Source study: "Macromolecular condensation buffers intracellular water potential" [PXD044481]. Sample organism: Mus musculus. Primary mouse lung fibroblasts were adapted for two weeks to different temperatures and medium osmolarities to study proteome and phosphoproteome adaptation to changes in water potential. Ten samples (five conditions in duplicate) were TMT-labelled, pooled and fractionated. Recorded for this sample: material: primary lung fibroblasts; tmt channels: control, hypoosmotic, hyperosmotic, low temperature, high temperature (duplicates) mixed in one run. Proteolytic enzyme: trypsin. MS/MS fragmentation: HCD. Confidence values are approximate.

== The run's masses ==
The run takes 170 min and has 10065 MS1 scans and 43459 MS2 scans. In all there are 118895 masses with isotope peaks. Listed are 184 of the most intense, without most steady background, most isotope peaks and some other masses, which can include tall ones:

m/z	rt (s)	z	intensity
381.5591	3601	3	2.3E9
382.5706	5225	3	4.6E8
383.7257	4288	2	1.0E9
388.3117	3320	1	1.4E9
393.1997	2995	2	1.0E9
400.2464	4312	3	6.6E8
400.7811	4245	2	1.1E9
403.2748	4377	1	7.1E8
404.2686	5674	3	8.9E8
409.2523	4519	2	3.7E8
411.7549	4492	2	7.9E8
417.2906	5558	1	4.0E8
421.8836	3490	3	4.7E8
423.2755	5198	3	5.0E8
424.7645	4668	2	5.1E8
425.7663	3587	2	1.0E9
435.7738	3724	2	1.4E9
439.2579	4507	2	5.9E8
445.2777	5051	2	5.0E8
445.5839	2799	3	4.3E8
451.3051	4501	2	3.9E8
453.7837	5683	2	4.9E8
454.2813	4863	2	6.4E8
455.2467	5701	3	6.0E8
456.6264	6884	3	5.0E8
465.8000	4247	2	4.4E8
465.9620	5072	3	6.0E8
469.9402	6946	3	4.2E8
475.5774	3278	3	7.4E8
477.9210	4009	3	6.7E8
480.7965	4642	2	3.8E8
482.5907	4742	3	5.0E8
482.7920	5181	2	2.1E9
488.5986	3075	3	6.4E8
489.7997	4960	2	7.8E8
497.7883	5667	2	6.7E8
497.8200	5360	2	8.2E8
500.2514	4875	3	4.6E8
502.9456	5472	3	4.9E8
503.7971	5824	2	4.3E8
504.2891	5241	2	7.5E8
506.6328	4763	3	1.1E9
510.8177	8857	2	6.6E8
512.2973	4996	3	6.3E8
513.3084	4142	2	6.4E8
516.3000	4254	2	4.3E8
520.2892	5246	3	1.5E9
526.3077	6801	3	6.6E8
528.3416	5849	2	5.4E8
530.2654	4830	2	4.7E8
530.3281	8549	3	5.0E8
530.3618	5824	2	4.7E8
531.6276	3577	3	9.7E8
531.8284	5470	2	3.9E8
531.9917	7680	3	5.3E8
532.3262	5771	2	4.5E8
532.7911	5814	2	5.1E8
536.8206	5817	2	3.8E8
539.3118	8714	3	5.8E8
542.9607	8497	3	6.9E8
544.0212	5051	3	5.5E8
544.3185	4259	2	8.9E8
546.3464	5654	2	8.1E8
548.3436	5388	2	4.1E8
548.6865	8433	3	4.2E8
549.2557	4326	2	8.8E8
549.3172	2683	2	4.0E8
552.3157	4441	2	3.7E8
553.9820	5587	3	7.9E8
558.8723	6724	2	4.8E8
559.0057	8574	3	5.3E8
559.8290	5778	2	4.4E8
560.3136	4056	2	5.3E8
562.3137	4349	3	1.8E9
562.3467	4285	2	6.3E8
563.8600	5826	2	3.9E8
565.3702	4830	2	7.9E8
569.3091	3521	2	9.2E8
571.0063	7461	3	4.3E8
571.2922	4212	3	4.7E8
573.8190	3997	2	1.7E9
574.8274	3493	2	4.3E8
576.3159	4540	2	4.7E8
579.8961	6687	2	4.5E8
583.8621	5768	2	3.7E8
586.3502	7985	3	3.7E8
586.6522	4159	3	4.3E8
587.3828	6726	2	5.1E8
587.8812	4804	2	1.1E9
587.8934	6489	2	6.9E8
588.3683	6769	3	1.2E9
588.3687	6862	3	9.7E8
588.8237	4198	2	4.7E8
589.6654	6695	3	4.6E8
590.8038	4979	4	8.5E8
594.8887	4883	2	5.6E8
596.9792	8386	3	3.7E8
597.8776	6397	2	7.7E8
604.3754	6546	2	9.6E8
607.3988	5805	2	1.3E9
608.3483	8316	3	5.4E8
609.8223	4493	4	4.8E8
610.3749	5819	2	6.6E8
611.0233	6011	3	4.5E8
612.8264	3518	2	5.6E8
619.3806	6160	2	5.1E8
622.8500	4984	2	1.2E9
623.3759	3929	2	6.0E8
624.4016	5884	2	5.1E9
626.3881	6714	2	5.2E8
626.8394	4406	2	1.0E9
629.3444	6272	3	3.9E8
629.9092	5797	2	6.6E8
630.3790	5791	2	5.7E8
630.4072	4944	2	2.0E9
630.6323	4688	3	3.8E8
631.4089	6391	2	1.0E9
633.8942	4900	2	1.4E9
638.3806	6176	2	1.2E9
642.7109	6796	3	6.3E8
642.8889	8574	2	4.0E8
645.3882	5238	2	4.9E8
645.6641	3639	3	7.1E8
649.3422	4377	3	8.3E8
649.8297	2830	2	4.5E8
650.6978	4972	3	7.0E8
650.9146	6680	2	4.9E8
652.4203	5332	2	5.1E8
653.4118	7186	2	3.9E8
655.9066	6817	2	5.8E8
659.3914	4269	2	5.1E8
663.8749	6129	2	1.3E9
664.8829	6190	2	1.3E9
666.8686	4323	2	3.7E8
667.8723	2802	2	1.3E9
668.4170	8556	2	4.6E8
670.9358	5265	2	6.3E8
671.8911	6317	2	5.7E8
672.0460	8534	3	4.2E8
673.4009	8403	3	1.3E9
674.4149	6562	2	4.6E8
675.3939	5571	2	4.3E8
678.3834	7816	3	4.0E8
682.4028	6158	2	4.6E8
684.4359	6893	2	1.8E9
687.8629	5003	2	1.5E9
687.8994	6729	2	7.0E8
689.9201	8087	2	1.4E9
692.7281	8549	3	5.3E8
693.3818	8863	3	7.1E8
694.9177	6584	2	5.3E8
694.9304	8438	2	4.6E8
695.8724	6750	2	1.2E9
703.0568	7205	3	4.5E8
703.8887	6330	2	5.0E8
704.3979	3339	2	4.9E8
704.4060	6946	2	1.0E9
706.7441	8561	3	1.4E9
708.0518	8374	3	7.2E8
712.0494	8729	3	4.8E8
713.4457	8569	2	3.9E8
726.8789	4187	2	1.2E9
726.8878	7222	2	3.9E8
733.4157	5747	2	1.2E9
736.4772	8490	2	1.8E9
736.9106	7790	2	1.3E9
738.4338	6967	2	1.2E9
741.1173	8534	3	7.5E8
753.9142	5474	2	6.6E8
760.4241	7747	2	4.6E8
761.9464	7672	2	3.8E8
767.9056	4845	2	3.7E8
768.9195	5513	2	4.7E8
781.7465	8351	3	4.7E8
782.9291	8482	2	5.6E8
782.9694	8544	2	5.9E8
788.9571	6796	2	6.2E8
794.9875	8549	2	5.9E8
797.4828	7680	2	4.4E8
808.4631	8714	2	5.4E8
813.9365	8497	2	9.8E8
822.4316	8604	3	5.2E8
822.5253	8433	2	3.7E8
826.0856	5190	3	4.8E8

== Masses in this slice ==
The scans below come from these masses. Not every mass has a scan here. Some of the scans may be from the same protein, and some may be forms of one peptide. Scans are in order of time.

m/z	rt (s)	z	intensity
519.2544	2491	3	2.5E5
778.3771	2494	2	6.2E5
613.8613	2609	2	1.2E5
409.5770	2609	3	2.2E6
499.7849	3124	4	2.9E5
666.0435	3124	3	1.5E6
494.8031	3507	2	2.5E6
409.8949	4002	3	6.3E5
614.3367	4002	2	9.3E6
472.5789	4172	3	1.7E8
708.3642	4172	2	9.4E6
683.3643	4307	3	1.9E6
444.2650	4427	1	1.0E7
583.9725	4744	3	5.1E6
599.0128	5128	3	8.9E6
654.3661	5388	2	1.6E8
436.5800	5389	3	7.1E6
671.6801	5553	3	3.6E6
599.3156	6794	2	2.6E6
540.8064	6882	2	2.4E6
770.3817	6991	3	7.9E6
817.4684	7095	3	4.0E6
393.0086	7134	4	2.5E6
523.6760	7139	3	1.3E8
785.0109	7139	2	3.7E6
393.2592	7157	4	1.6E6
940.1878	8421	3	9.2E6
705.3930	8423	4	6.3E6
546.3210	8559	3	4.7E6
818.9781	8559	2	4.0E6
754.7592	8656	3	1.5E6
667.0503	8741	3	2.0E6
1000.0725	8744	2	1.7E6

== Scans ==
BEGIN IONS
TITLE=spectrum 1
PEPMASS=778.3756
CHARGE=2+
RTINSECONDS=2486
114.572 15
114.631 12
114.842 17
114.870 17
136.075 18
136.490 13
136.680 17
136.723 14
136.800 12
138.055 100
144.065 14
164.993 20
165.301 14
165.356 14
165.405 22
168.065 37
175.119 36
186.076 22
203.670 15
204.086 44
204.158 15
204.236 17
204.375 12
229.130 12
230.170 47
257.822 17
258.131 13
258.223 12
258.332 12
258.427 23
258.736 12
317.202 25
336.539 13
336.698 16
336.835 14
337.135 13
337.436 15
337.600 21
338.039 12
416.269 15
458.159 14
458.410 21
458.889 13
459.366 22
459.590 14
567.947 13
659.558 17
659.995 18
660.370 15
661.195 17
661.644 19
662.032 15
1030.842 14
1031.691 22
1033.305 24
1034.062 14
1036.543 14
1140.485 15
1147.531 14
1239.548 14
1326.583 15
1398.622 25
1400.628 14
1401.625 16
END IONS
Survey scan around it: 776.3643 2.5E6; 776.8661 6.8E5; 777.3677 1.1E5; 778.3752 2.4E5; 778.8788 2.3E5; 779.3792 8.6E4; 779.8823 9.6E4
Peptide candidates:
  (tmt)-SVC(cam)GNQSNAYAR (prob. 90%)
What each peak is: 136.075 is Imm-Y; 175.119 is y1; 229.130 is y2-NH3; 230.170 is tag ion; 317.202 is b1; 416.269 is b2; 1140.485 is y10; 1147.531 is b9; 1239.548 is y11

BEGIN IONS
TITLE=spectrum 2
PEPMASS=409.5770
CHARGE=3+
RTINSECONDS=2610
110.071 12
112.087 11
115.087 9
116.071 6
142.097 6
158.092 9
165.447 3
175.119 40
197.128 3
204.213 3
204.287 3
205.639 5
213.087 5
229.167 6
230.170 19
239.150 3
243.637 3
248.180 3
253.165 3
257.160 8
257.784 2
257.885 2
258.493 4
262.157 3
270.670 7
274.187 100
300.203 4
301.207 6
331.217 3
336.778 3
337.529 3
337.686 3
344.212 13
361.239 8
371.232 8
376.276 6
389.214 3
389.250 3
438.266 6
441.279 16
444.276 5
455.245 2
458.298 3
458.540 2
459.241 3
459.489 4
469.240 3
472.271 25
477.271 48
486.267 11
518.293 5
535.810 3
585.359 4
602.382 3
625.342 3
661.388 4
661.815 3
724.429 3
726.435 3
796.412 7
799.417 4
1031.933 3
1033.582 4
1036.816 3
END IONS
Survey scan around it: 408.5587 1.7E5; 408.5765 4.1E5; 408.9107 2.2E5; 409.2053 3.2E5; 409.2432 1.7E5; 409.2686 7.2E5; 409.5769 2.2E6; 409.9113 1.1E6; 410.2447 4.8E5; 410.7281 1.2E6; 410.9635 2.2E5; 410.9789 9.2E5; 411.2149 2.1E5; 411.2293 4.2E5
Peptide candidates:
  (tmt)-NQIRPDVR (prob. 99%)
What each peak is: 112.087 is Imm-R-NH3; 158.092 is y1-NH3; 175.119 is y1; 213.087 is PD internal; 230.170 is tag ion; 243.637 is y4²⁺; 257.160 is y2-NH3; 274.187 is y2; 344.212 is b1; 371.232 is b4²⁺; 389.214 is y3; 444.276 is a2; 455.245 is b2-NH3; 469.240 is y4-NH3; 472.271 is b2; 477.271 is b6²⁺; 486.267 is y4; 518.293 is b7-NH3²⁺; 585.359 is b3; 625.342 is y5-NH3; 724.429 is b4-NH3

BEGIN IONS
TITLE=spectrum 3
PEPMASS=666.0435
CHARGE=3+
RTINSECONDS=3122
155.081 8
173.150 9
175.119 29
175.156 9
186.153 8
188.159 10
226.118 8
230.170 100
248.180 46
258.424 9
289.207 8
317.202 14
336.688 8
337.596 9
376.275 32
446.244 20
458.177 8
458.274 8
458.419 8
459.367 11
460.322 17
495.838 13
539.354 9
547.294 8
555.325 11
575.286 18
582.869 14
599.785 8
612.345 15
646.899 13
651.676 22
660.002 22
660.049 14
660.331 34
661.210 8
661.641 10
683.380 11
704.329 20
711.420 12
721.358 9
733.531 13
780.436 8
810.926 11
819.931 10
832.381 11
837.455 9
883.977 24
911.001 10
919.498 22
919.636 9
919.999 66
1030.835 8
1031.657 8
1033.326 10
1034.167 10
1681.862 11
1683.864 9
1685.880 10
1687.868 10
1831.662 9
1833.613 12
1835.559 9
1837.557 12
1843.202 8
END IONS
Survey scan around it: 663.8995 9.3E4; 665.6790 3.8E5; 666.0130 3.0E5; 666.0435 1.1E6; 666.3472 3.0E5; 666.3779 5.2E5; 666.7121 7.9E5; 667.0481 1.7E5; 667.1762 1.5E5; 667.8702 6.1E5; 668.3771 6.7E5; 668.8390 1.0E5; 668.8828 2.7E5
Peptide candidates:
  (tmt)-SEEEQSSASVK(tmt)K(tmt) (prob. 99%)
What each peak is: 230.170 is tag ion; 289.207 is a1; 317.202 is b1; 376.275 is y1; 446.244 is b2; 460.322 is y4²⁺; 495.838 is y5²⁺; 539.354 is y6²⁺; 547.294 is a3; 575.286 is b3; 582.869 is y7²⁺; 646.899 is y8²⁺; 704.329 is b4; 711.420 is y9²⁺; 733.531 is y2; 810.926 is b11²⁺; 832.381 is b5; 919.636 is y4

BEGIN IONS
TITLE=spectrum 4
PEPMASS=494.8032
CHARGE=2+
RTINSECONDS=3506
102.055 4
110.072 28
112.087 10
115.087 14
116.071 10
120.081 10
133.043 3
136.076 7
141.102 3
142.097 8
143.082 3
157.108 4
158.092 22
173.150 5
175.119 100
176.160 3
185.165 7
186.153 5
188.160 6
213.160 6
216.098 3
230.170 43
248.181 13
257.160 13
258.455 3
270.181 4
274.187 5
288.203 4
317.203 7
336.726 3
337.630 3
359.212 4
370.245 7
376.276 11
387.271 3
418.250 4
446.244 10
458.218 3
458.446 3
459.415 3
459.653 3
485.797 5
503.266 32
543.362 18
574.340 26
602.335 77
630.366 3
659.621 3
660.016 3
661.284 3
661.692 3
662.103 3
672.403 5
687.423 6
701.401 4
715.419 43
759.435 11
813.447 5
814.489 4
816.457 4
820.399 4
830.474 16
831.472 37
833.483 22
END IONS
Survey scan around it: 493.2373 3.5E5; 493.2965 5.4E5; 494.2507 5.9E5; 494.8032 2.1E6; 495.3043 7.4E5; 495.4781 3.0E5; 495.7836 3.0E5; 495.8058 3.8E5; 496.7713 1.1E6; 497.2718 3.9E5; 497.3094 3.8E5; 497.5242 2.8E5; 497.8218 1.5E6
Peptide candidates:
  (tmt)-SEGVLVR (prob. 95%)
What each peak is: 102.055 is Imm-E; 112.087 is Imm-R-NH3; 157.108 is y1-H2O; 158.092 is y1-NH3; 175.119 is y1; 185.165 is VL-CO internal; 213.160 is VL internal; 230.170 is tag ion; 257.160 is y2-NH3; 270.181 is GVL internal; 274.187 is y2; 317.203 is b1; 370.245 is y3-NH3; 387.271 is y3; 418.250 is a2; 446.244 is b2; 485.797 is precursor-H2O²⁺; 503.266 is b3; 543.362 is y5; 574.340 is a4; 602.335 is b4; 672.403 is y6; 687.423 is a5; 715.419 is b5; 814.489 is b6

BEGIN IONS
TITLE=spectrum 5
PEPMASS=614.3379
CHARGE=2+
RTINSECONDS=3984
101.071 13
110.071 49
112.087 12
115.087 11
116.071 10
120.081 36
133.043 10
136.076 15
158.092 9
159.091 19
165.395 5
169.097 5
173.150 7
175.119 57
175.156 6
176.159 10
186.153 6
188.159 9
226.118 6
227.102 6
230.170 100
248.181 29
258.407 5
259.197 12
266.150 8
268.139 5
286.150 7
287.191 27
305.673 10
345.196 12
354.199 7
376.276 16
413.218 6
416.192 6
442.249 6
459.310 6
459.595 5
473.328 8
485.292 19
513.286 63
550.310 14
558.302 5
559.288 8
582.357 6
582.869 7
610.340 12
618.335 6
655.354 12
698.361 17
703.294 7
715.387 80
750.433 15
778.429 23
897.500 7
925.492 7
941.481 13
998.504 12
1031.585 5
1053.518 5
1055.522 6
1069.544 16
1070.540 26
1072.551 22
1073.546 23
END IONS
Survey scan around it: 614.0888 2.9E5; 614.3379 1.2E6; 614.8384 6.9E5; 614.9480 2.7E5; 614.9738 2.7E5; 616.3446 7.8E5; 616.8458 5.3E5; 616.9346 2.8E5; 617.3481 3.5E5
Peptide candidates:
  (tmt)-GPEPPAFQR (prob. 99%)
What each peak is: 101.071 is Imm-Q; 112.087 is Imm-R-NH3; 120.081 is Imm-F; 158.092 is y1-NH3; 175.119 is y1; 230.170 is tag ion; 259.197 is a1; 266.150 is PPA internal; 286.150 is y2-NH3; 287.191 is b1; 413.218 is PPAF internal; 485.292 is a3; 513.286 is b3; 610.340 is b4; 618.335 is y5; 698.361 is y6-NH3; 715.387 is y6; 750.433 is a6; 778.429 is b6; 897.500 is a7; 925.492 is b7; 941.481 is y8

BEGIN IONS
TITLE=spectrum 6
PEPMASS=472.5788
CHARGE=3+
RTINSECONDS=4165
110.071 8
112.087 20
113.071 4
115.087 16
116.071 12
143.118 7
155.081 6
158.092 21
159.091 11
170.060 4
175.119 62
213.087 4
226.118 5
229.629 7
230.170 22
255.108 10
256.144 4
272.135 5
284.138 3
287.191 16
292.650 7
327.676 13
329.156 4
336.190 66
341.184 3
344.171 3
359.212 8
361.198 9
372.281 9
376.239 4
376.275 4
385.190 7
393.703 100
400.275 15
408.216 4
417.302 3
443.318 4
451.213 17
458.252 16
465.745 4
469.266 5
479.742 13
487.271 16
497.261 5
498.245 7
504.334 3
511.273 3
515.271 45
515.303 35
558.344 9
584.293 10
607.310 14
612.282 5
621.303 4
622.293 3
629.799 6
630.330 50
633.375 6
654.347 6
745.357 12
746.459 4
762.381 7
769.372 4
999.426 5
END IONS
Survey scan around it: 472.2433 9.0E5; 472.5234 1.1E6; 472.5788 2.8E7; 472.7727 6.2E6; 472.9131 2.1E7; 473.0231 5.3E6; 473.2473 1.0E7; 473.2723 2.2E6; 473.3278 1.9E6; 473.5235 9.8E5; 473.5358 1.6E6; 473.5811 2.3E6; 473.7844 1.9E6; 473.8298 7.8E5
Peptide candidates:
  (tmt)-GLDDDRGPWR (prob. 99%)
What each peak is: 112.087 is Imm-R-NH3; 155.081 is GP internal; 158.092 is y1-NH3; 159.091 is Imm-W; 175.119 is y1; 229.629 is y3²⁺; 230.170 is tag ion; 256.144 is PW-CO internal; 272.135 is DR internal; 284.138 is PW internal; 287.191 is b1; 327.676 is y5-NH3²⁺; 329.156 is DRG internal; 336.190 is y5²⁺; 344.171 is y2-NH3; 361.198 is y2; 372.281 is a2; 385.190 is y6-NH3²⁺; 393.703 is y6²⁺; 400.275 is b2; 451.213 is y7²⁺; 458.252 is y3; 479.742 is b7²⁺; 497.261 is y4-H2O; 498.245 is y4-NH3; 515.271 is y4; 515.303 is b3; 621.303 is b9²⁺; 630.330 is b4; 654.347 is y5-NH3; 745.357 is b5; 769.372 is y6-NH3; 999.426 is y8-NH3

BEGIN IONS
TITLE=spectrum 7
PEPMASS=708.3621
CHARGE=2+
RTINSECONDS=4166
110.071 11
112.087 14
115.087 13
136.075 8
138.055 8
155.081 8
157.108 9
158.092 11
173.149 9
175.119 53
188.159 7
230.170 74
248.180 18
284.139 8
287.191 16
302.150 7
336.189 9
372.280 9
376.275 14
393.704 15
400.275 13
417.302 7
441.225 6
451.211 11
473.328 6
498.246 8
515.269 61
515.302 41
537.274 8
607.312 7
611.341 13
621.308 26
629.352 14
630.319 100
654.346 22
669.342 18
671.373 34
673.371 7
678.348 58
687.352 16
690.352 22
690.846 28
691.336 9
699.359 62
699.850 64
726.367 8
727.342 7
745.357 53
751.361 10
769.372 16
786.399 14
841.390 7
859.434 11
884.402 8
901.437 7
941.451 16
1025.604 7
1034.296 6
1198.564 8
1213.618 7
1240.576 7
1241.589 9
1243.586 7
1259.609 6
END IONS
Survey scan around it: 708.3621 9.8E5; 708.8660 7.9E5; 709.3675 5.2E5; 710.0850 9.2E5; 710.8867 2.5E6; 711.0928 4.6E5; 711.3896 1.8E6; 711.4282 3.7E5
The same neutral mass as scan 6, in a different charge state and at about the same time. The peaks in common include scan 6's b2, b3, b5, b9²⁺, y1, y4, y5²⁺ and y6²⁺.
Peptide candidates:
  (tmt)-GLDDDRGPWR (prob. 99%)
What each peak is: 112.087 is Imm-R-NH3; 155.081 is GP internal; 157.108 is y1-H2O; 158.092 is y1-NH3; 175.119 is y1; 230.170 is tag ion; 284.139 is PW internal; 287.191 is b1; 336.189 is y5²⁺; 372.280 is a2; 393.704 is y6²⁺; 400.275 is b2; 441.225 is y3-NH3; 498.246 is y4-NH3; 515.269 is y4; 515.302 is b3; 621.308 is b9²⁺; 654.346 is y5-NH3; 671.373 is y5; 699.359 is precursor-H2O²⁺; 699.850 is precursor-NH3²⁺; 727.342 is b5-H2O; 745.357 is b5; 769.372 is y6-NH3; 786.399 is y6; 884.402 is y7-NH3; 941.451 is b7-NH3

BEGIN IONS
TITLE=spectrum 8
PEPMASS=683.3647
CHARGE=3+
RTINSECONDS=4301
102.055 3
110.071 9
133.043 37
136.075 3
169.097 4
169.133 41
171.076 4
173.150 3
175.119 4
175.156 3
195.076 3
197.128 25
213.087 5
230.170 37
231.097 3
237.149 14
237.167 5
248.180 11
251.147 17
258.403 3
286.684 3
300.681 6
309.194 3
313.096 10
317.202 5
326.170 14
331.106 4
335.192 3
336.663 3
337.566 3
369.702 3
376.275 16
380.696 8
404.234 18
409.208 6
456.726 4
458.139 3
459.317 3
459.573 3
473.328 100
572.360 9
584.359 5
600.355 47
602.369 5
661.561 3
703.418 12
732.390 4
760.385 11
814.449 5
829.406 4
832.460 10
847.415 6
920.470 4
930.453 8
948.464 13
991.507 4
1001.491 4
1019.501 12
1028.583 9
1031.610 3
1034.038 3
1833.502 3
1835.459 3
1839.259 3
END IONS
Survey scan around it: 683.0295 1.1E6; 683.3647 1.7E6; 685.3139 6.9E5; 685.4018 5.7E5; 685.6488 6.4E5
Peptide candidates:
  (tmt)-SSPVC(cam)STAPVETEPK(tmt) via the M+1 peak (prob. 99%)
What each peak is: 102.055 is Imm-E; 133.043 is Imm-C(cam); 169.097 is AP internal; 169.133 is PV-CO internal; 197.128 is PV internal; 213.087 is ET-H2O internal; 230.170 is tag ion; 231.097 is ET internal; 237.167 is y2²⁺; 317.202 is b1; 326.170 is PVE internal; 376.275 is y1; 404.234 is b2; 473.328 is y2; 572.360 is a4; 584.359 is y3-H2O; 600.355 is b4; 602.369 is y3; 703.418 is y4; 732.390 is a5; 760.385 is b5; 814.449 is y5-H2O; 829.406 is b6-H2O; 832.460 is y5; 847.415 is b6; 920.470 is a7; 930.453 is b7-H2O; 948.464 is b7; 991.507 is a8; 1001.491 is b8-H2O; 1019.501 is b8; 1028.583 is y7

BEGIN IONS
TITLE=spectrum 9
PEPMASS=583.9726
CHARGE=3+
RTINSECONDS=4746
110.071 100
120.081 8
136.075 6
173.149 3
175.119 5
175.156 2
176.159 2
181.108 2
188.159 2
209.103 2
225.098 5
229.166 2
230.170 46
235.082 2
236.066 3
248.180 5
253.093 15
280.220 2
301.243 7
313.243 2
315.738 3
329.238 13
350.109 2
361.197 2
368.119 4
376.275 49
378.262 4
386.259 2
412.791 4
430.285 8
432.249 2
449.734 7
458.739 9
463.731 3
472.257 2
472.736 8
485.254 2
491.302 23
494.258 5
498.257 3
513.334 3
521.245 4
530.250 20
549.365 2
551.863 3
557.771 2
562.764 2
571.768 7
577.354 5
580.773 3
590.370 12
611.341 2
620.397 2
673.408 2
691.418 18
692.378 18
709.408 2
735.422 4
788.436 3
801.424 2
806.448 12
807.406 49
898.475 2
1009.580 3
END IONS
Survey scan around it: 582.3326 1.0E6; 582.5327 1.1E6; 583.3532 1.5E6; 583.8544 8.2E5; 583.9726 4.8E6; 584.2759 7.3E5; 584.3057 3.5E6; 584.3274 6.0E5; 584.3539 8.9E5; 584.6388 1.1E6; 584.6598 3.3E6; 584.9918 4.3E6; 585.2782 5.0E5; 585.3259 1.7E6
Peptide candidates:
  (tmt)-VTFDDHDTVDK(tmt) (prob. 99%)
What each peak is: 110.071 is Imm-H; 120.081 is Imm-F; 225.098 is DH-CO internal; 230.170 is tag ion; 253.093 is DH internal; 301.243 is a1; 329.238 is b1; 368.119 is DDH internal; 376.275 is y1; 430.285 is b2; 463.731 is b6-H2O²⁺; 472.257 is y6²⁺; 472.736 is b6²⁺; 491.302 is y2; 521.245 is b7-H2O²⁺; 530.250 is b7²⁺; 571.768 is b8-H2O²⁺; 577.354 is b3; 580.773 is b8²⁺; 590.370 is y3; 673.408 is y4-H2O; 691.418 is y4; 692.378 is b4; 788.436 is y5-H2O; 806.448 is y5; 807.406 is b5

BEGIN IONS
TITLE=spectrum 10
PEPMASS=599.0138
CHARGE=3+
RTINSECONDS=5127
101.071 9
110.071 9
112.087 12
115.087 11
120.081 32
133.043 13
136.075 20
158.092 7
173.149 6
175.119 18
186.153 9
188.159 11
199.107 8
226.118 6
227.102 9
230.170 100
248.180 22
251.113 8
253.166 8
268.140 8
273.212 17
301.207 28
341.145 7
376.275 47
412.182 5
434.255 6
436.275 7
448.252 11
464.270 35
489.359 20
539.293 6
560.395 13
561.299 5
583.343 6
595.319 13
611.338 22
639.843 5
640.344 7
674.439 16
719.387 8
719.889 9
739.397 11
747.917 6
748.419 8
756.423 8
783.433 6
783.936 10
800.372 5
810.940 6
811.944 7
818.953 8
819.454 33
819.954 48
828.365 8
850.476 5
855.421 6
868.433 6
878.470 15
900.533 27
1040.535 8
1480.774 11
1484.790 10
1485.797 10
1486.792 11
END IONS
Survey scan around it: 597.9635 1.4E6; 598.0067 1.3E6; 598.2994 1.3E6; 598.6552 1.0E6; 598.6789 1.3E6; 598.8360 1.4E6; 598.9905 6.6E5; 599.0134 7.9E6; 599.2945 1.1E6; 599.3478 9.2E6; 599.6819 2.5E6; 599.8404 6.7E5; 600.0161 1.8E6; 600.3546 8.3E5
Peptide candidates:
  (tmt)-AYFQRPENALK(tmt) (prob. 99%)
What each peak is: 101.071 is Imm-Q; 112.087 is Imm-R-NH3; 120.081 is Imm-F; 136.075 is Imm-Y; 230.170 is tag ion; 273.212 is a1; 301.207 is b1; 341.145 is PEN internal; 376.275 is y1; 412.182 is PENA internal; 436.275 is a2; 448.252 is b5²⁺; 464.270 is b2; 489.359 is y2; 560.395 is y3; 561.299 is b7²⁺; 583.343 is a3; 611.338 is b3; 674.439 is y4; 739.397 is b4; 747.917 is y10²⁺; 748.419 is y10²⁺ 13C; 878.470 is b5-NH3; 900.533 is y6

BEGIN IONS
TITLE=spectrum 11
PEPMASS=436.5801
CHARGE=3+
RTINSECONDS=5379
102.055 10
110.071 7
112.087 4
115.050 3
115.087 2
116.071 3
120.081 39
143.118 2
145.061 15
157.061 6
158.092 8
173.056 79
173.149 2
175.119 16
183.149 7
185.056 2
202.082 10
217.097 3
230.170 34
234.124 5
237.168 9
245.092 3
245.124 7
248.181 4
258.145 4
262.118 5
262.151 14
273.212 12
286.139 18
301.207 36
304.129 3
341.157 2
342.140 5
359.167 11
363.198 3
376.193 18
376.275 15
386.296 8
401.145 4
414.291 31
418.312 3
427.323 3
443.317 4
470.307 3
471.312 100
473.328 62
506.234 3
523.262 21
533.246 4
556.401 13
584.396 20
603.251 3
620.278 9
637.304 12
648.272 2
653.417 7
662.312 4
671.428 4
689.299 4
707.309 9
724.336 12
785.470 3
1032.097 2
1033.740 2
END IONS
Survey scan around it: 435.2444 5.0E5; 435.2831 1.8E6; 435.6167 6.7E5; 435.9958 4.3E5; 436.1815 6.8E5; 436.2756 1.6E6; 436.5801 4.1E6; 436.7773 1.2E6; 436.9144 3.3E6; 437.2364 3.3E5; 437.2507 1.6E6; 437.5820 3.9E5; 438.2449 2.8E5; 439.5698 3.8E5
Peptide candidates:
  (tmt)-ALGLSNFNSR (prob. 99%)
What each peak is: 112.087 is Imm-R-NH3; 120.081 is Imm-F; 158.092 is y1-NH3; 175.119 is y1; 202.082 is SN internal; 230.170 is tag ion; 234.124 is NF-CO internal; 245.124 is y2-NH3; 258.145 is GLS internal; 262.118 is NF internal; 262.151 is y2; 273.212 is a1; 301.207 is b1; 359.167 is y3-NH3; 376.193 is y3; 386.296 is a2; 414.291 is b2; 443.317 is a3; 471.312 is b3; 506.234 is y4-NH3; 523.262 is y4; 556.401 is a4; 584.396 is b4; 620.278 is y5-NH3; 637.304 is y5; 653.417 is b5-H2O; 671.428 is b5; 707.309 is y6-NH3; 724.336 is y6; 785.470 is b6

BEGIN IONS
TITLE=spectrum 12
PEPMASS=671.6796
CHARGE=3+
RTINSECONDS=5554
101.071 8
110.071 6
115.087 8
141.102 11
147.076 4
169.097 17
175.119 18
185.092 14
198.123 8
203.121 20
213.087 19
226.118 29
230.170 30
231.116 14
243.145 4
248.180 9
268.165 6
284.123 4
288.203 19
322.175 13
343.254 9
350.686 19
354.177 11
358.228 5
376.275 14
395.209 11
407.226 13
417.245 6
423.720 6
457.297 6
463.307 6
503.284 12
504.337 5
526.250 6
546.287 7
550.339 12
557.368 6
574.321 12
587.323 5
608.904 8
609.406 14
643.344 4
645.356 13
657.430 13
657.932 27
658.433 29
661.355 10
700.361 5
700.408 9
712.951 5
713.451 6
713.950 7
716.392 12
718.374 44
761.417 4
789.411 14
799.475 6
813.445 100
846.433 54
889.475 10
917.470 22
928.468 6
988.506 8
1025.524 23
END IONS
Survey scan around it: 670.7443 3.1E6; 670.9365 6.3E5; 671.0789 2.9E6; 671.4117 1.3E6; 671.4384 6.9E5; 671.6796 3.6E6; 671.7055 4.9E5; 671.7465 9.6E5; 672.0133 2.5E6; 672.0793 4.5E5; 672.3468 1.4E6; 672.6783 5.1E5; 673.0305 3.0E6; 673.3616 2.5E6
Peptide candidates:
  (tmt)-LC(cam)ASGAGAAPDPAVEEIR (prob. 99%)
What each peak is: 141.102 is AP-CO internal; 169.097 is AP internal; 175.119 is y1; 185.092 is PD-CO internal; 213.087 is PD internal; 230.170 is tag ion; 268.165 is PAV internal; 284.123 is APD internal; 288.203 is y2; 343.254 is b1; 407.226 is y7²⁺; 417.245 is y3; 503.284 is b2; 526.250 is PAVEE internal; 546.287 is y4; 574.321 is b3; 643.344 is b4-H2O; 645.356 is y5; 661.355 is b4; 700.361 is b5-H2O; 716.392 is y6; 718.374 is b5; 761.417 is a6; 789.411 is b6; 813.445 is y7; 846.433 is b7; 889.475 is a8; 917.470 is b8; 928.468 is y8; 988.506 is b9; 1025.524 is y9

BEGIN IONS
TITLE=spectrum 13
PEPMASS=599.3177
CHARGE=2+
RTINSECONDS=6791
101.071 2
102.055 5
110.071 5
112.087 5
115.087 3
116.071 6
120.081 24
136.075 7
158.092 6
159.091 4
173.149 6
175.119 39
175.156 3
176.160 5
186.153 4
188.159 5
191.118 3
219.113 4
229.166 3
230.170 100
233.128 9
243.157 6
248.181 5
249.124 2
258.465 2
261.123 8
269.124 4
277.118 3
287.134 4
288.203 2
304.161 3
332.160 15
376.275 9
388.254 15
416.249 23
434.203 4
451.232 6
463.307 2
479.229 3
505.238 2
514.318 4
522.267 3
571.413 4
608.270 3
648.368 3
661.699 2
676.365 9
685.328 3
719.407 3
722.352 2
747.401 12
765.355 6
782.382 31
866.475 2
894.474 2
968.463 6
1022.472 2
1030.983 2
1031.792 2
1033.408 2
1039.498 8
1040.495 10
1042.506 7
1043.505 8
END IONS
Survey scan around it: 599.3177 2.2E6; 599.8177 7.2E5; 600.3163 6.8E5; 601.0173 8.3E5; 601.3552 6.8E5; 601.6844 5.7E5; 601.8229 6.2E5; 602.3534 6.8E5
Peptide candidates:
  (tmt)-WPYAFER (prob. 99%)
What each peak is: 102.055 is Imm-E; 112.087 is Imm-R-NH3; 120.081 is Imm-F; 136.075 is Imm-Y; 158.092 is y1-NH3; 159.091 is Imm-W; 175.119 is y1; 191.118 is AF-CO internal; 219.113 is AF internal; 230.170 is tag ion; 233.128 is PY-CO internal; 249.124 is FE-CO internal; 261.123 is PY internal; 277.118 is FE internal; 287.134 is y2-NH3; 304.161 is y2; 332.160 is PYA internal; 388.254 is a1; 416.249 is b1; 434.203 is y3-NH3; 451.232 is y3; 479.229 is PYAF internal; 505.238 is y4-NH3; 522.267 is y4; 608.270 is PYAFE internal; 648.368 is a3; 676.365 is b3; 685.328 is y5; 719.407 is a4; 747.401 is b4; 765.355 is y6-NH3; 782.382 is y6; 866.475 is a5; 894.474 is b5

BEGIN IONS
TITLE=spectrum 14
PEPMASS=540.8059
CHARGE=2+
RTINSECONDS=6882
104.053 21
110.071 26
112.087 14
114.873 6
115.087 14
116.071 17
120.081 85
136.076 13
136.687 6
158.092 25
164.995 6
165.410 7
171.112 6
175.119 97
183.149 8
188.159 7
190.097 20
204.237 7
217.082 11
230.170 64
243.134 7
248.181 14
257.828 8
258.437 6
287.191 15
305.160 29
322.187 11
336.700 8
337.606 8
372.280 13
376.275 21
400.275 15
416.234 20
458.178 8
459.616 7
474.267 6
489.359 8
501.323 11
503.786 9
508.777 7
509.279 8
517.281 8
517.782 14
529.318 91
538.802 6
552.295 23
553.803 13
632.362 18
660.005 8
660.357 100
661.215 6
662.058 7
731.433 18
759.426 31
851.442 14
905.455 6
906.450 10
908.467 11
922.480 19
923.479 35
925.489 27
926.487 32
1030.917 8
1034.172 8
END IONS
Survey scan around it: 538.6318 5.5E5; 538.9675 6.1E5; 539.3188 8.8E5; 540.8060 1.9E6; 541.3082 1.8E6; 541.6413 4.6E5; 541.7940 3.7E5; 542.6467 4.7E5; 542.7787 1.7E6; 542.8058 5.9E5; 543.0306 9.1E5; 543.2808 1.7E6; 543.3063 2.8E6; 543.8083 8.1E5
Peptide candidates:
  (tmt)-GLEMVFR (prob. 98%)
What each peak is: 104.053 is Imm-M; 112.087 is Imm-R-NH3; 120.081 is Imm-F; 158.092 is y1-NH3; 175.119 is y1; 230.170 is tag ion; 243.134 is LE internal; 287.191 is b1; 305.160 is y2-NH3; 322.187 is y2; 372.280 is a2; 400.275 is b2; 501.323 is a3; 529.318 is b3; 552.295 is y4; 632.362 is a4; 660.357 is b4; 731.433 is a5; 759.426 is b5

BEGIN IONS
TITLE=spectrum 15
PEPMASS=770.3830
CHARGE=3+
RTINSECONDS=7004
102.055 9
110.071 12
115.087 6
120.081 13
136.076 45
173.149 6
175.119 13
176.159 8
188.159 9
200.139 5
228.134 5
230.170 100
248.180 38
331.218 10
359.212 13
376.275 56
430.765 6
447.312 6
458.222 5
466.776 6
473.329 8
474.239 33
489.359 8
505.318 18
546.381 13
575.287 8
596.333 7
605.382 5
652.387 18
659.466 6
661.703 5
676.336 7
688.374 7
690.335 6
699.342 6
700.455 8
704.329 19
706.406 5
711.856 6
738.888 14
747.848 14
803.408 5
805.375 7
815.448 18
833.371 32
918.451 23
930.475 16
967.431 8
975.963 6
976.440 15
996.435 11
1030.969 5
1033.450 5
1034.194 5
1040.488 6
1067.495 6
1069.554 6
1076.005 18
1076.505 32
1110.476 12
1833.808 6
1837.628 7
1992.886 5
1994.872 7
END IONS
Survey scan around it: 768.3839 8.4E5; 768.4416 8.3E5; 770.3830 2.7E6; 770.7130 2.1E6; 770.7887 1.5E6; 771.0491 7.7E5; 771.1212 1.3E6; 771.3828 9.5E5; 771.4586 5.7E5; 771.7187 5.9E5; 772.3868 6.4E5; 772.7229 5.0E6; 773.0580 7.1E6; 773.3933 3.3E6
Peptide candidates:
  (tmt)-EDTEEYNLRDYFEK(tmt) (prob. 99%)
What each peak is: 102.055 is Imm-E; 120.081 is Imm-F; 136.076 is Imm-Y; 200.139 is NL-CO internal; 228.134 is NL internal; 230.170 is tag ion; 331.218 is a1; 359.212 is b1; 376.275 is y1; 474.239 is b2; 505.318 is y2; 575.287 is b3; 652.387 is y3; 676.336 is a4; 690.335 is b9²⁺; 704.329 is b4; 738.888 is y9²⁺; 747.848 is b10²⁺; 803.408 is y10²⁺; 805.375 is a5; 815.448 is y4; 833.371 is b5; 918.451 is y12²⁺; 930.475 is y5; 967.431 is b13²⁺; 975.963 is y13²⁺; 996.435 is b6; 1069.554 is y6-NH3; 1110.476 is b7

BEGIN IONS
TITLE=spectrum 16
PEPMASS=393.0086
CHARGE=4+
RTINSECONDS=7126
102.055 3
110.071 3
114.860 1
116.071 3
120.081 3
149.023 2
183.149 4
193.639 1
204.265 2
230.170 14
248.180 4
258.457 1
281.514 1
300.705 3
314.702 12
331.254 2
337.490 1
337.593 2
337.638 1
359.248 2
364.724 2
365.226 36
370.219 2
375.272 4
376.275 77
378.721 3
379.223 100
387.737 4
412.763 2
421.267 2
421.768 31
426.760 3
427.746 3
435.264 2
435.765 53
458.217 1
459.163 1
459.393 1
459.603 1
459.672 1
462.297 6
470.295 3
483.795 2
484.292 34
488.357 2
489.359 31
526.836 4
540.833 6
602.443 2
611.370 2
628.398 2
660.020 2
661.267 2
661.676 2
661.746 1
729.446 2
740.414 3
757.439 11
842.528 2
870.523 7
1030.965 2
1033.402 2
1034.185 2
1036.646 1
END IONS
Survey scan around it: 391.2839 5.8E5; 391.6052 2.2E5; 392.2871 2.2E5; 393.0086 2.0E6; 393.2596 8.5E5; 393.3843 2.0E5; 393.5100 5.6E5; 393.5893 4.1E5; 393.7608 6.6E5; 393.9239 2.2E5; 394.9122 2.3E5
Peptide candidates:
  (tmt)-RLEEIPLIK(tmt) (prob. 99%)
What each peak is: 102.055 is Imm-E; 193.639 is b1²⁺; 230.170 is tag ion; 314.702 is b3²⁺; 359.248 is y1-NH3; 370.219 is b4-H2O²⁺; 376.275 is y1; 379.223 is b4²⁺; 426.760 is b5-H2O²⁺; 435.765 is b5²⁺; 484.292 is b6²⁺; 489.359 is y2; 540.833 is b7²⁺; 602.443 is y3; 611.370 is b3-NH3; 628.398 is b3; 729.446 is a4; 740.414 is b4-NH3; 757.439 is b4; 842.528 is a5; 870.523 is b5

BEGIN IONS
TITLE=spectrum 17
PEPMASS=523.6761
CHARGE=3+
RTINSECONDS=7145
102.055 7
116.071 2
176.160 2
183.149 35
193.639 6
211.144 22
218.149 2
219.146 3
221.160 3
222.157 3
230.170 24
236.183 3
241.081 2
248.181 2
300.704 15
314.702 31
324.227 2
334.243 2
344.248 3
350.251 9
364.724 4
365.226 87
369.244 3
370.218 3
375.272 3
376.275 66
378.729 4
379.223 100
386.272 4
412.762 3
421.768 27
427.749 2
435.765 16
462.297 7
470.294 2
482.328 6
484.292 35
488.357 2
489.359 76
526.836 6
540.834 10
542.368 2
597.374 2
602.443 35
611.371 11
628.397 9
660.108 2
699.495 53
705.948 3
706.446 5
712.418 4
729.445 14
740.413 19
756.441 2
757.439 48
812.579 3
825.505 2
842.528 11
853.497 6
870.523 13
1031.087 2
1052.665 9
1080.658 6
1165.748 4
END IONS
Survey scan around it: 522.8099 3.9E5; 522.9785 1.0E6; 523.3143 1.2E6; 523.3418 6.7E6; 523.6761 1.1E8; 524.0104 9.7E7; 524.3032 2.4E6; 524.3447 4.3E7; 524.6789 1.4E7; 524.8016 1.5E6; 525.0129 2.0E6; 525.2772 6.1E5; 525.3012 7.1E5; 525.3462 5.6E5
Same neutral mass as scan 16, at another charge and at about the same time. The peaks in common include scan 16's b4²⁺, b5, b5²⁺, b6²⁺, b7²⁺, y1, y2 and y3.
Peptide candidates:
  (tmt)-RLEEIPLIK(tmt) (prob. 99%)
What each peak is: 102.055 is Imm-E; 183.149 is IP-CO internal; 193.639 is b1²⁺; 211.144 is IP internal; 230.170 is tag ion; 314.702 is b3²⁺; 324.227 is IPL internal; 350.251 is y4²⁺; 370.218 is b4-H2O²⁺; 376.275 is y1; 379.223 is b4²⁺; 386.272 is b1; 435.765 is b5²⁺; 482.328 is b2-NH3; 484.292 is b6²⁺; 489.359 is y2; 540.834 is b7²⁺; 597.374 is b8²⁺; 602.443 is y3; 611.371 is b3-NH3; 628.397 is b3; 699.495 is y4; 729.445 is a4; 740.413 is b4-NH3; 757.439 is b4; 812.579 is y5; 842.528 is a5; 853.497 is b5-NH3; 870.523 is b5; 1052.665 is a7; 1080.658 is b7; 1165.748 is y8-H2O

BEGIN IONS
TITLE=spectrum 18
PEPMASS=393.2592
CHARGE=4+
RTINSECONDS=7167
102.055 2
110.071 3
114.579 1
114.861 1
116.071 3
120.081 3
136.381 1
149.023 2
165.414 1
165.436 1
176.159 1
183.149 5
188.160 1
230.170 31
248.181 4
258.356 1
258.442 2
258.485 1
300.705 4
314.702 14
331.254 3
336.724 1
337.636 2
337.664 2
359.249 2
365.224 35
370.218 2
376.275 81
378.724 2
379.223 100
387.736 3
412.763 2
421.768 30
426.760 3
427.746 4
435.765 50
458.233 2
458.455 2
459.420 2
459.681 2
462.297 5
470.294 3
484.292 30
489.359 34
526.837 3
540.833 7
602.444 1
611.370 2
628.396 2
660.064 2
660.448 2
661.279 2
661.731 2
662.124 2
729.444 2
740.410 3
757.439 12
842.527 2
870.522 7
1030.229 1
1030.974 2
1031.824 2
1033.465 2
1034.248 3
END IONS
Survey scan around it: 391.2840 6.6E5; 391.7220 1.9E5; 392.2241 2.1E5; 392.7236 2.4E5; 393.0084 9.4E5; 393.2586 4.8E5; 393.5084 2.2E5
Peptide candidates:
  (tmt)-RLEEIPLIK(tmt) via the M+1 peak (prob. 99%)
What each peak is: 102.055 is Imm-E; 230.170 is tag ion; 314.702 is b3²⁺; 359.249 is y1-NH3; 370.218 is b4-H2O²⁺; 376.275 is y1; 379.223 is b4²⁺; 426.760 is b5-H2O²⁺; 435.765 is b5²⁺; 484.292 is b6²⁺; 489.359 is y2; 540.833 is b7²⁺; 602.444 is y3; 611.370 is b3-NH3; 628.396 is b3; 729.444 is a4; 740.410 is b4-NH3; 757.439 is b4; 842.527 is a5; 870.522 is b5

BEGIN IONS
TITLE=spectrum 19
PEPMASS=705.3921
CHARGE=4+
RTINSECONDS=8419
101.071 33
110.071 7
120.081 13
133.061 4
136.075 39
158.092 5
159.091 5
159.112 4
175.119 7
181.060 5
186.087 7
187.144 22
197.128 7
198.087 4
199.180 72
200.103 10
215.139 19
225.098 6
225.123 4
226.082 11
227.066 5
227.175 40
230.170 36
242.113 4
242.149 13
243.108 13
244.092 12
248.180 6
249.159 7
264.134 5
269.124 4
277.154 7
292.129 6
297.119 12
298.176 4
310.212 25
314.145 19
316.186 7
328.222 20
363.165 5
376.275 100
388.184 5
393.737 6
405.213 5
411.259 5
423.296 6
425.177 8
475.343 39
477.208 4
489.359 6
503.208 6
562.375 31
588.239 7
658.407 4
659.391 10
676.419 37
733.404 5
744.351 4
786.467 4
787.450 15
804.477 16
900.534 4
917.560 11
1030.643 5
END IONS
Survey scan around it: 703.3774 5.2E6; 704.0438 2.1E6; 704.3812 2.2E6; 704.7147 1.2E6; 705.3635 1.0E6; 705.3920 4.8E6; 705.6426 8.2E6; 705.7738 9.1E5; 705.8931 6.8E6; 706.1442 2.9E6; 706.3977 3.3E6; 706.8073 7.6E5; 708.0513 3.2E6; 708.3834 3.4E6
Peptide candidates:
  IITITGTQDQIQNAQYLLQNSVK(tmt) (prob. 90%)
What each peak is: 101.071 is Imm-Q; 136.075 is Imm-Y; 158.092 is NA-CO internal; 186.087 is NA internal; 187.144 is IT-CO internal; 197.128 is IT-H2O internal; 199.180 is a2; 200.103 is AQ internal; 215.139 is IT internal; 227.175 is b2; 230.170 is tag ion; 242.149 is QI internal; 243.108 is QN internal; 244.092 is QD internal; 249.159 is YL-CO internal; 264.134 is QY-CO internal; 277.154 is YL internal; 292.129 is QY internal; 298.176 is TIT-H2O internal; 310.212 is b3-H2O; 314.145 is QNA internal; 316.186 is TIT internal; 328.222 is b3; 363.165 is AQY internal; 376.275 is y1; 388.184 is TGTQ internal; 393.737 is y5-H2O²⁺; 405.213 is QYL internal; 423.296 is b4-H2O; 475.343 is y2; 477.208 is NAQY internal; 562.375 is y3; 658.407 is y4-H2O; 659.391 is y4-NH3; 676.419 is y4; 786.467 is y5-H2O; 787.450 is y5-NH3; 804.477 is y5; 900.534 is y6-NH3; 917.560 is y6; 1030.643 is y7

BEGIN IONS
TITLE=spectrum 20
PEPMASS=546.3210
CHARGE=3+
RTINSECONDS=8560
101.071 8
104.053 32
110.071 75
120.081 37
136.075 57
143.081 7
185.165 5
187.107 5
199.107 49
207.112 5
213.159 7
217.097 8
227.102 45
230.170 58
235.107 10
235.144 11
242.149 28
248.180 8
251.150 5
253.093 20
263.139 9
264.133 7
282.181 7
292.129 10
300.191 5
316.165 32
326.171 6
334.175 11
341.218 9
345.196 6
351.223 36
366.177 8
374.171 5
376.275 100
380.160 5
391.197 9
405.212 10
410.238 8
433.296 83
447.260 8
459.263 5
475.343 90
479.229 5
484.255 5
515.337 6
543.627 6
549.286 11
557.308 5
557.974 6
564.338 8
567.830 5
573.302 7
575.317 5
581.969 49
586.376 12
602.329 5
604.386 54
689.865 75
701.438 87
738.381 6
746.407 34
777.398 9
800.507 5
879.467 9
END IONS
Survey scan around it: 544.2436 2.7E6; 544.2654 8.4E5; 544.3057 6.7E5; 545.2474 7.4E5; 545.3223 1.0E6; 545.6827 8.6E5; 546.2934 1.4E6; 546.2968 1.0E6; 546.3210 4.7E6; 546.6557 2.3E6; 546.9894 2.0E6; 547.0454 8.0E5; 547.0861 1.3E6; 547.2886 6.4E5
Peptide candidates:
  FSVLQYVVPEVK(tmt) (prob. 99%)
What each peak is: 101.071 is Imm-Q; 120.081 is Imm-F; 136.075 is Imm-Y; 185.165 is VL-CO internal; 187.107 is SV internal; 199.107 is PE-CO internal; 207.112 is a2; 213.159 is VL internal; 217.097 is b2-H2O; 227.102 is PE internal; 230.170 is tag ion; 235.107 is b2; 235.144 is YV-CO internal; 242.149 is LQ internal; 263.139 is YV internal; 264.133 is QY-CO internal; 282.181 is SVL-H2O internal; 292.129 is QY internal; 300.191 is SVL internal; 316.165 is b3-H2O; 326.171 is VPE internal; 334.175 is b3; 341.218 is VLQ internal; 351.223 is y4²⁺; 376.275 is y1; 391.197 is QYV internal; 405.212 is LQY internal; 447.260 is b4; 459.263 is YVVP internal; 475.343 is y2; 557.308 is b5-H2O; 575.317 is b5; 586.376 is y3-H2O; 604.386 is y3; 701.438 is y4; 738.381 is b6; 800.507 is y5

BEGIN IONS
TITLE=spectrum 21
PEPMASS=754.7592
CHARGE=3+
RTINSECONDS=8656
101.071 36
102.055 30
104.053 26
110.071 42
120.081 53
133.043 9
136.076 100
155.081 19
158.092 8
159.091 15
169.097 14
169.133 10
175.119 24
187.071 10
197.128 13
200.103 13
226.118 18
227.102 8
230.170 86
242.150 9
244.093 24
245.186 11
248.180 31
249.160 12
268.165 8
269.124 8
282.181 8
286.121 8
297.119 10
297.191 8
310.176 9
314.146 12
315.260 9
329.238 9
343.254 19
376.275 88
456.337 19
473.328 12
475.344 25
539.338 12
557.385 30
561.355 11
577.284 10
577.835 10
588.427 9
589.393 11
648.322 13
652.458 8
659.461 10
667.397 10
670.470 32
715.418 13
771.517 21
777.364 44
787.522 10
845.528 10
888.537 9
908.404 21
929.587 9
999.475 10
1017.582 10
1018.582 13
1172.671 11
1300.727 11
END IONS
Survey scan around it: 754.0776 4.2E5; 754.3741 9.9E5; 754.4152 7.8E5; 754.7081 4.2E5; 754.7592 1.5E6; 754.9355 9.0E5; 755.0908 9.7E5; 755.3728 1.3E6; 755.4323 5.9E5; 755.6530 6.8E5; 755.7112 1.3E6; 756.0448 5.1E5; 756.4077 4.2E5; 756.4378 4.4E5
Peptide candidates:
  (tmt)-IITITGTQDQIQNAQYLL (prob. 99%)
What each peak is: 101.071 is Imm-Q; 136.076 is Imm-Y; 230.170 is tag ion; 245.186 is y2; 314.146 is QNA internal; 315.260 is a1; 343.254 is b1; 456.337 is b2; 557.385 is b3; 652.458 is b4-H2O; 670.470 is b4; 771.517 is b5; 929.587 is b7; 1172.671 is b9; 1300.727 is b10

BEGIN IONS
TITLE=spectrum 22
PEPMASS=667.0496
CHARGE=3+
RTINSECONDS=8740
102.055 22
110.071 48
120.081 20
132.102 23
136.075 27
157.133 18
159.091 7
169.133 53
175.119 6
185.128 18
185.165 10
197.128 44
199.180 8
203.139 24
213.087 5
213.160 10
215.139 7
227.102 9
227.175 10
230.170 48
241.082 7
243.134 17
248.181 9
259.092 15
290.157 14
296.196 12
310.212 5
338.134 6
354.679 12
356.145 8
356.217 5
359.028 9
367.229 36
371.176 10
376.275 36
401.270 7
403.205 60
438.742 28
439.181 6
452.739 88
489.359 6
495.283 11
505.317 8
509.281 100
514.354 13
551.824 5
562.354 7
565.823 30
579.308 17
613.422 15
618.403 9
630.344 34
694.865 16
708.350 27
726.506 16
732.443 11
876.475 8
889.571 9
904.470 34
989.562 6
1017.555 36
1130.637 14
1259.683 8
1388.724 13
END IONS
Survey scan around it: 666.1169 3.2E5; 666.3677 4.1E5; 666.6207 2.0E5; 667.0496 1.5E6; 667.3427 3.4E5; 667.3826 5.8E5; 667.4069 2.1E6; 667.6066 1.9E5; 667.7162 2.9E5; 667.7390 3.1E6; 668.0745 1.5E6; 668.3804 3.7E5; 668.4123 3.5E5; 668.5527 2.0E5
Peptide candidates:
  (tmt)-HPDEPVLLEEPVVLAL (prob. 99%)
What each peak is: 102.055 is Imm-E; 110.071 is Imm-H; 132.102 is y1; 169.133 is PV-CO internal; 185.128 is y2-H2O; 185.165 is VL-CO internal; 197.128 is PV internal; 199.180 is LL-CO internal; 203.139 is y2; 213.087 is PD internal; 213.160 is VL internal; 215.139 is LE-CO internal; 227.102 is EP internal; 227.175 is LL internal; 230.170 is tag ion; 241.082 is EE-H2O internal; 243.134 is LE internal; 259.092 is EE internal; 290.157 is b3²⁺; 296.196 is PVV internal; 310.212 is PVL internal; 338.134 is EEP-H2O internal; 354.679 is b4²⁺; 356.145 is EEP internal; 356.217 is LLE internal; 367.229 is b1; 403.205 is b5²⁺; 439.181 is PDEP internal; 452.739 is b6²⁺; 509.281 is b7²⁺; 514.354 is y5; 565.823 is b8²⁺; 579.308 is b3; 630.344 is b9²⁺; 694.865 is b10²⁺; 708.350 is b4; 876.475 is a6; 904.470 is b6; 989.562 is a7; 1017.555 is b7; 1130.637 is b8; 1259.683 is b9; 1388.724 is b10

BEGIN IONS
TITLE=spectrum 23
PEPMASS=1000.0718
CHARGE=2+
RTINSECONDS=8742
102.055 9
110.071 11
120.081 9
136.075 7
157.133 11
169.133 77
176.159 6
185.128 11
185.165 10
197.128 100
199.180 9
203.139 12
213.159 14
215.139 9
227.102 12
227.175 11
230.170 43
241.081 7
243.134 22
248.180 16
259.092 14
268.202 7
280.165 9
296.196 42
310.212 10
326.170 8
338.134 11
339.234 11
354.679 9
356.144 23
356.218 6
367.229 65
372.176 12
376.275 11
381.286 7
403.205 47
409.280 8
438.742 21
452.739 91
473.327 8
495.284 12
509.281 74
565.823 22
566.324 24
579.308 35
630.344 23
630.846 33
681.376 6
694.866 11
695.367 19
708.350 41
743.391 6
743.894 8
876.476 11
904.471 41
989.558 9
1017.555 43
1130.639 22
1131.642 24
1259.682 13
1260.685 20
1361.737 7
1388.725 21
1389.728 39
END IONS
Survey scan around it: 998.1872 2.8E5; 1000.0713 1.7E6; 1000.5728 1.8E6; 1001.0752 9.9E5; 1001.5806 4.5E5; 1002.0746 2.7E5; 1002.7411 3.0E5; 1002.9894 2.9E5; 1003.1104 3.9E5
The same neutral mass as scan 22, at another charge and at about the same time. The peaks in common include that scan's b7, b8, b8²⁺, b9, b9²⁺, b10, b10²⁺ and y2.
Peptide candidates:
  (tmt)-HPDEPVLLEEPVVLAL (prob. 99%)
What each peak is: 102.055 is Imm-E; 110.071 is Imm-H; 185.128 is y2-H2O; 203.139 is y2; 230.170 is tag ion; 296.196 is PVV internal; 310.212 is PVL internal; 326.170 is EPV internal; 338.134 is EEP-H2O internal; 339.234 is a1; 356.144 is EEP internal; 356.218 is LLE internal; 367.229 is b1; 372.176 is LEE internal; 409.280 is PVVL internal; 565.823 is b8²⁺; 566.324 is b8²⁺ 13C; 579.308 is b3; 630.344 is b9²⁺; 630.846 is b9²⁺ 13C; 681.376 is PVLLEE internal; 694.866 is b10²⁺; 708.350 is b4; 743.391 is b11²⁺; 743.894 is b11²⁺ 13C; 876.476 is a6; 904.471 is b6; 989.558 is a7; 1017.555 is b7; 1130.639 is b8; 1131.642 is b8 13C; 1259.682 is b9; 1388.725 is b10

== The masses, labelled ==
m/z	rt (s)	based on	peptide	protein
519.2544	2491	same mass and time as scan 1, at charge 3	(tmt)-SVC(cam)GNQSNAYAR	Hectd4
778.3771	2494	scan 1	(tmt)-SVC(cam)GNQSNAYAR	Hectd4
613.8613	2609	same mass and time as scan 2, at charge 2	(tmt)-NQIRPDVR	Atg2b
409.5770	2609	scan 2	(tmt)-NQIRPDVR	Atg2b
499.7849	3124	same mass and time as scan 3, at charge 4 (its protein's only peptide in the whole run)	(tmt)-SEEEQSSASVK(tmt)K(tmt)	Hnrnpc (rests on one peptide)
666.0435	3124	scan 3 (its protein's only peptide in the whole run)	(tmt)-SEEEQSSASVK(tmt)K(tmt)	Hnrnpc (rests on one peptide)
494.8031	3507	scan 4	(tmt)-SEGVLVR	Hectd4
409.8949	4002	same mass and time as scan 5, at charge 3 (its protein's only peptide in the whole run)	(tmt)-GPEPPAFQR	Mocos (rests on one peptide)
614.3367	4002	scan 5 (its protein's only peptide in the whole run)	(tmt)-GPEPPAFQR	Mocos (rests on one peptide)
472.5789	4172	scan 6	(tmt)-GLDDDRGPWR	Eif3a
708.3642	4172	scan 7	(tmt)-GLDDDRGPWR	Eif3a
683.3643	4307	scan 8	(tmt)-SSPVC(cam)STAPVETEPK(tmt) via the M+1 peak	Atg2b
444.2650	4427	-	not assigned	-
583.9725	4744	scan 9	(tmt)-VTFDDHDTVDK(tmt)	Hnrnpa3
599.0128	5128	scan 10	(tmt)-AYFQRPENALK(tmt)	Eif3a
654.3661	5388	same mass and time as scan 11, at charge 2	(tmt)-ALGLSNFNSR	Akr1a1
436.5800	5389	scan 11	(tmt)-ALGLSNFNSR	Akr1a1
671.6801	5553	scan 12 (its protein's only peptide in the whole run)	(tmt)-LC(cam)ASGAGAAPDPAVEEIR	Nubp1 (rests on one peptide)
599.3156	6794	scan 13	(tmt)-WPYAFER	Akr1a1
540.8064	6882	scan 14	(tmt)-GLEMVFR	Atg2b
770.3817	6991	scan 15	(tmt)-EDTEEYNLRDYFEK(tmt)	Hnrnpa3
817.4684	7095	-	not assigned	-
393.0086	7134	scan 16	(tmt)-RLEEIPLIK(tmt)	Eif3a
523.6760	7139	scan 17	(tmt)-RLEEIPLIK(tmt)	Eif3a
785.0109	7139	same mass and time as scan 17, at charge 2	(tmt)-RLEEIPLIK(tmt)	Eif3a
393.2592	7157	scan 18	(tmt)-RLEEIPLIK(tmt) via the M+1 peak	Eif3a
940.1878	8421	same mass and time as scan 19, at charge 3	IITITGTQDQIQNAQYLLQNSVK(tmt)	Hnrnpk
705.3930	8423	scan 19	IITITGTQDQIQNAQYLLQNSVK(tmt)	Hnrnpk
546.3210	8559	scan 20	FSVLQYVVPEVK(tmt)	Eif3a
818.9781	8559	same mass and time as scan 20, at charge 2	FSVLQYVVPEVK(tmt)	Eif3a
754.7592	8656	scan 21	(tmt)-IITITGTQDQIQNAQYLL	Hnrnpk
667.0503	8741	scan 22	(tmt)-HPDEPVLLEEPVVLAL	Akr1a1
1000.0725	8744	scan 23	(tmt)-HPDEPVLLEEPVVLAL	Akr1a1

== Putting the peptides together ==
- Scans 1 and 4: 2 peptides of HECT domain E3 ubiquitin protein ligase 4 (Hectd4, E9Q2E4). These scans cover residues 80-91 and 2816-2822 of its 4418 residues.
- Scans 2, 8 and 14: 3 peptides of Autophagy-related protein 2 homolog B (Atg2b, Q80XK6). These scans cover residues 97-103, 239-253 and 2056-2063 of its 2075 residues.
- Scans 6, 7, 10, 16, 17, 18 and 20: 4 peptides of Eukaryotic translation initiation factor 3 subunit A (Eif3a, P23116). These scans cover residues 3-13, 377-388, 703-711 and 1082-1091 of its 1344 residues.
- Scans 9 and 15: 2 peptides of Heterogeneous nuclear ribonucleoprotein A3 (Hnrnpa3, Q8BG05). These scans cover residues 135-148 and 172-182 of its 379 residues.
- Scans 11, 13, 22 and 23: 3 peptides of Aldo-keto reductase family 1 member A1 (Akr1a1, Q9JII6). These scans cover residues 114-120, 158-167 and 222-237 of its 325 residues.
- Scans 19 and 21: 2 peptides of Heterogeneous nuclear ribonucleoprotein K (Hnrnpk, P61979). These scans cover residues 434-456 of its 463 residues.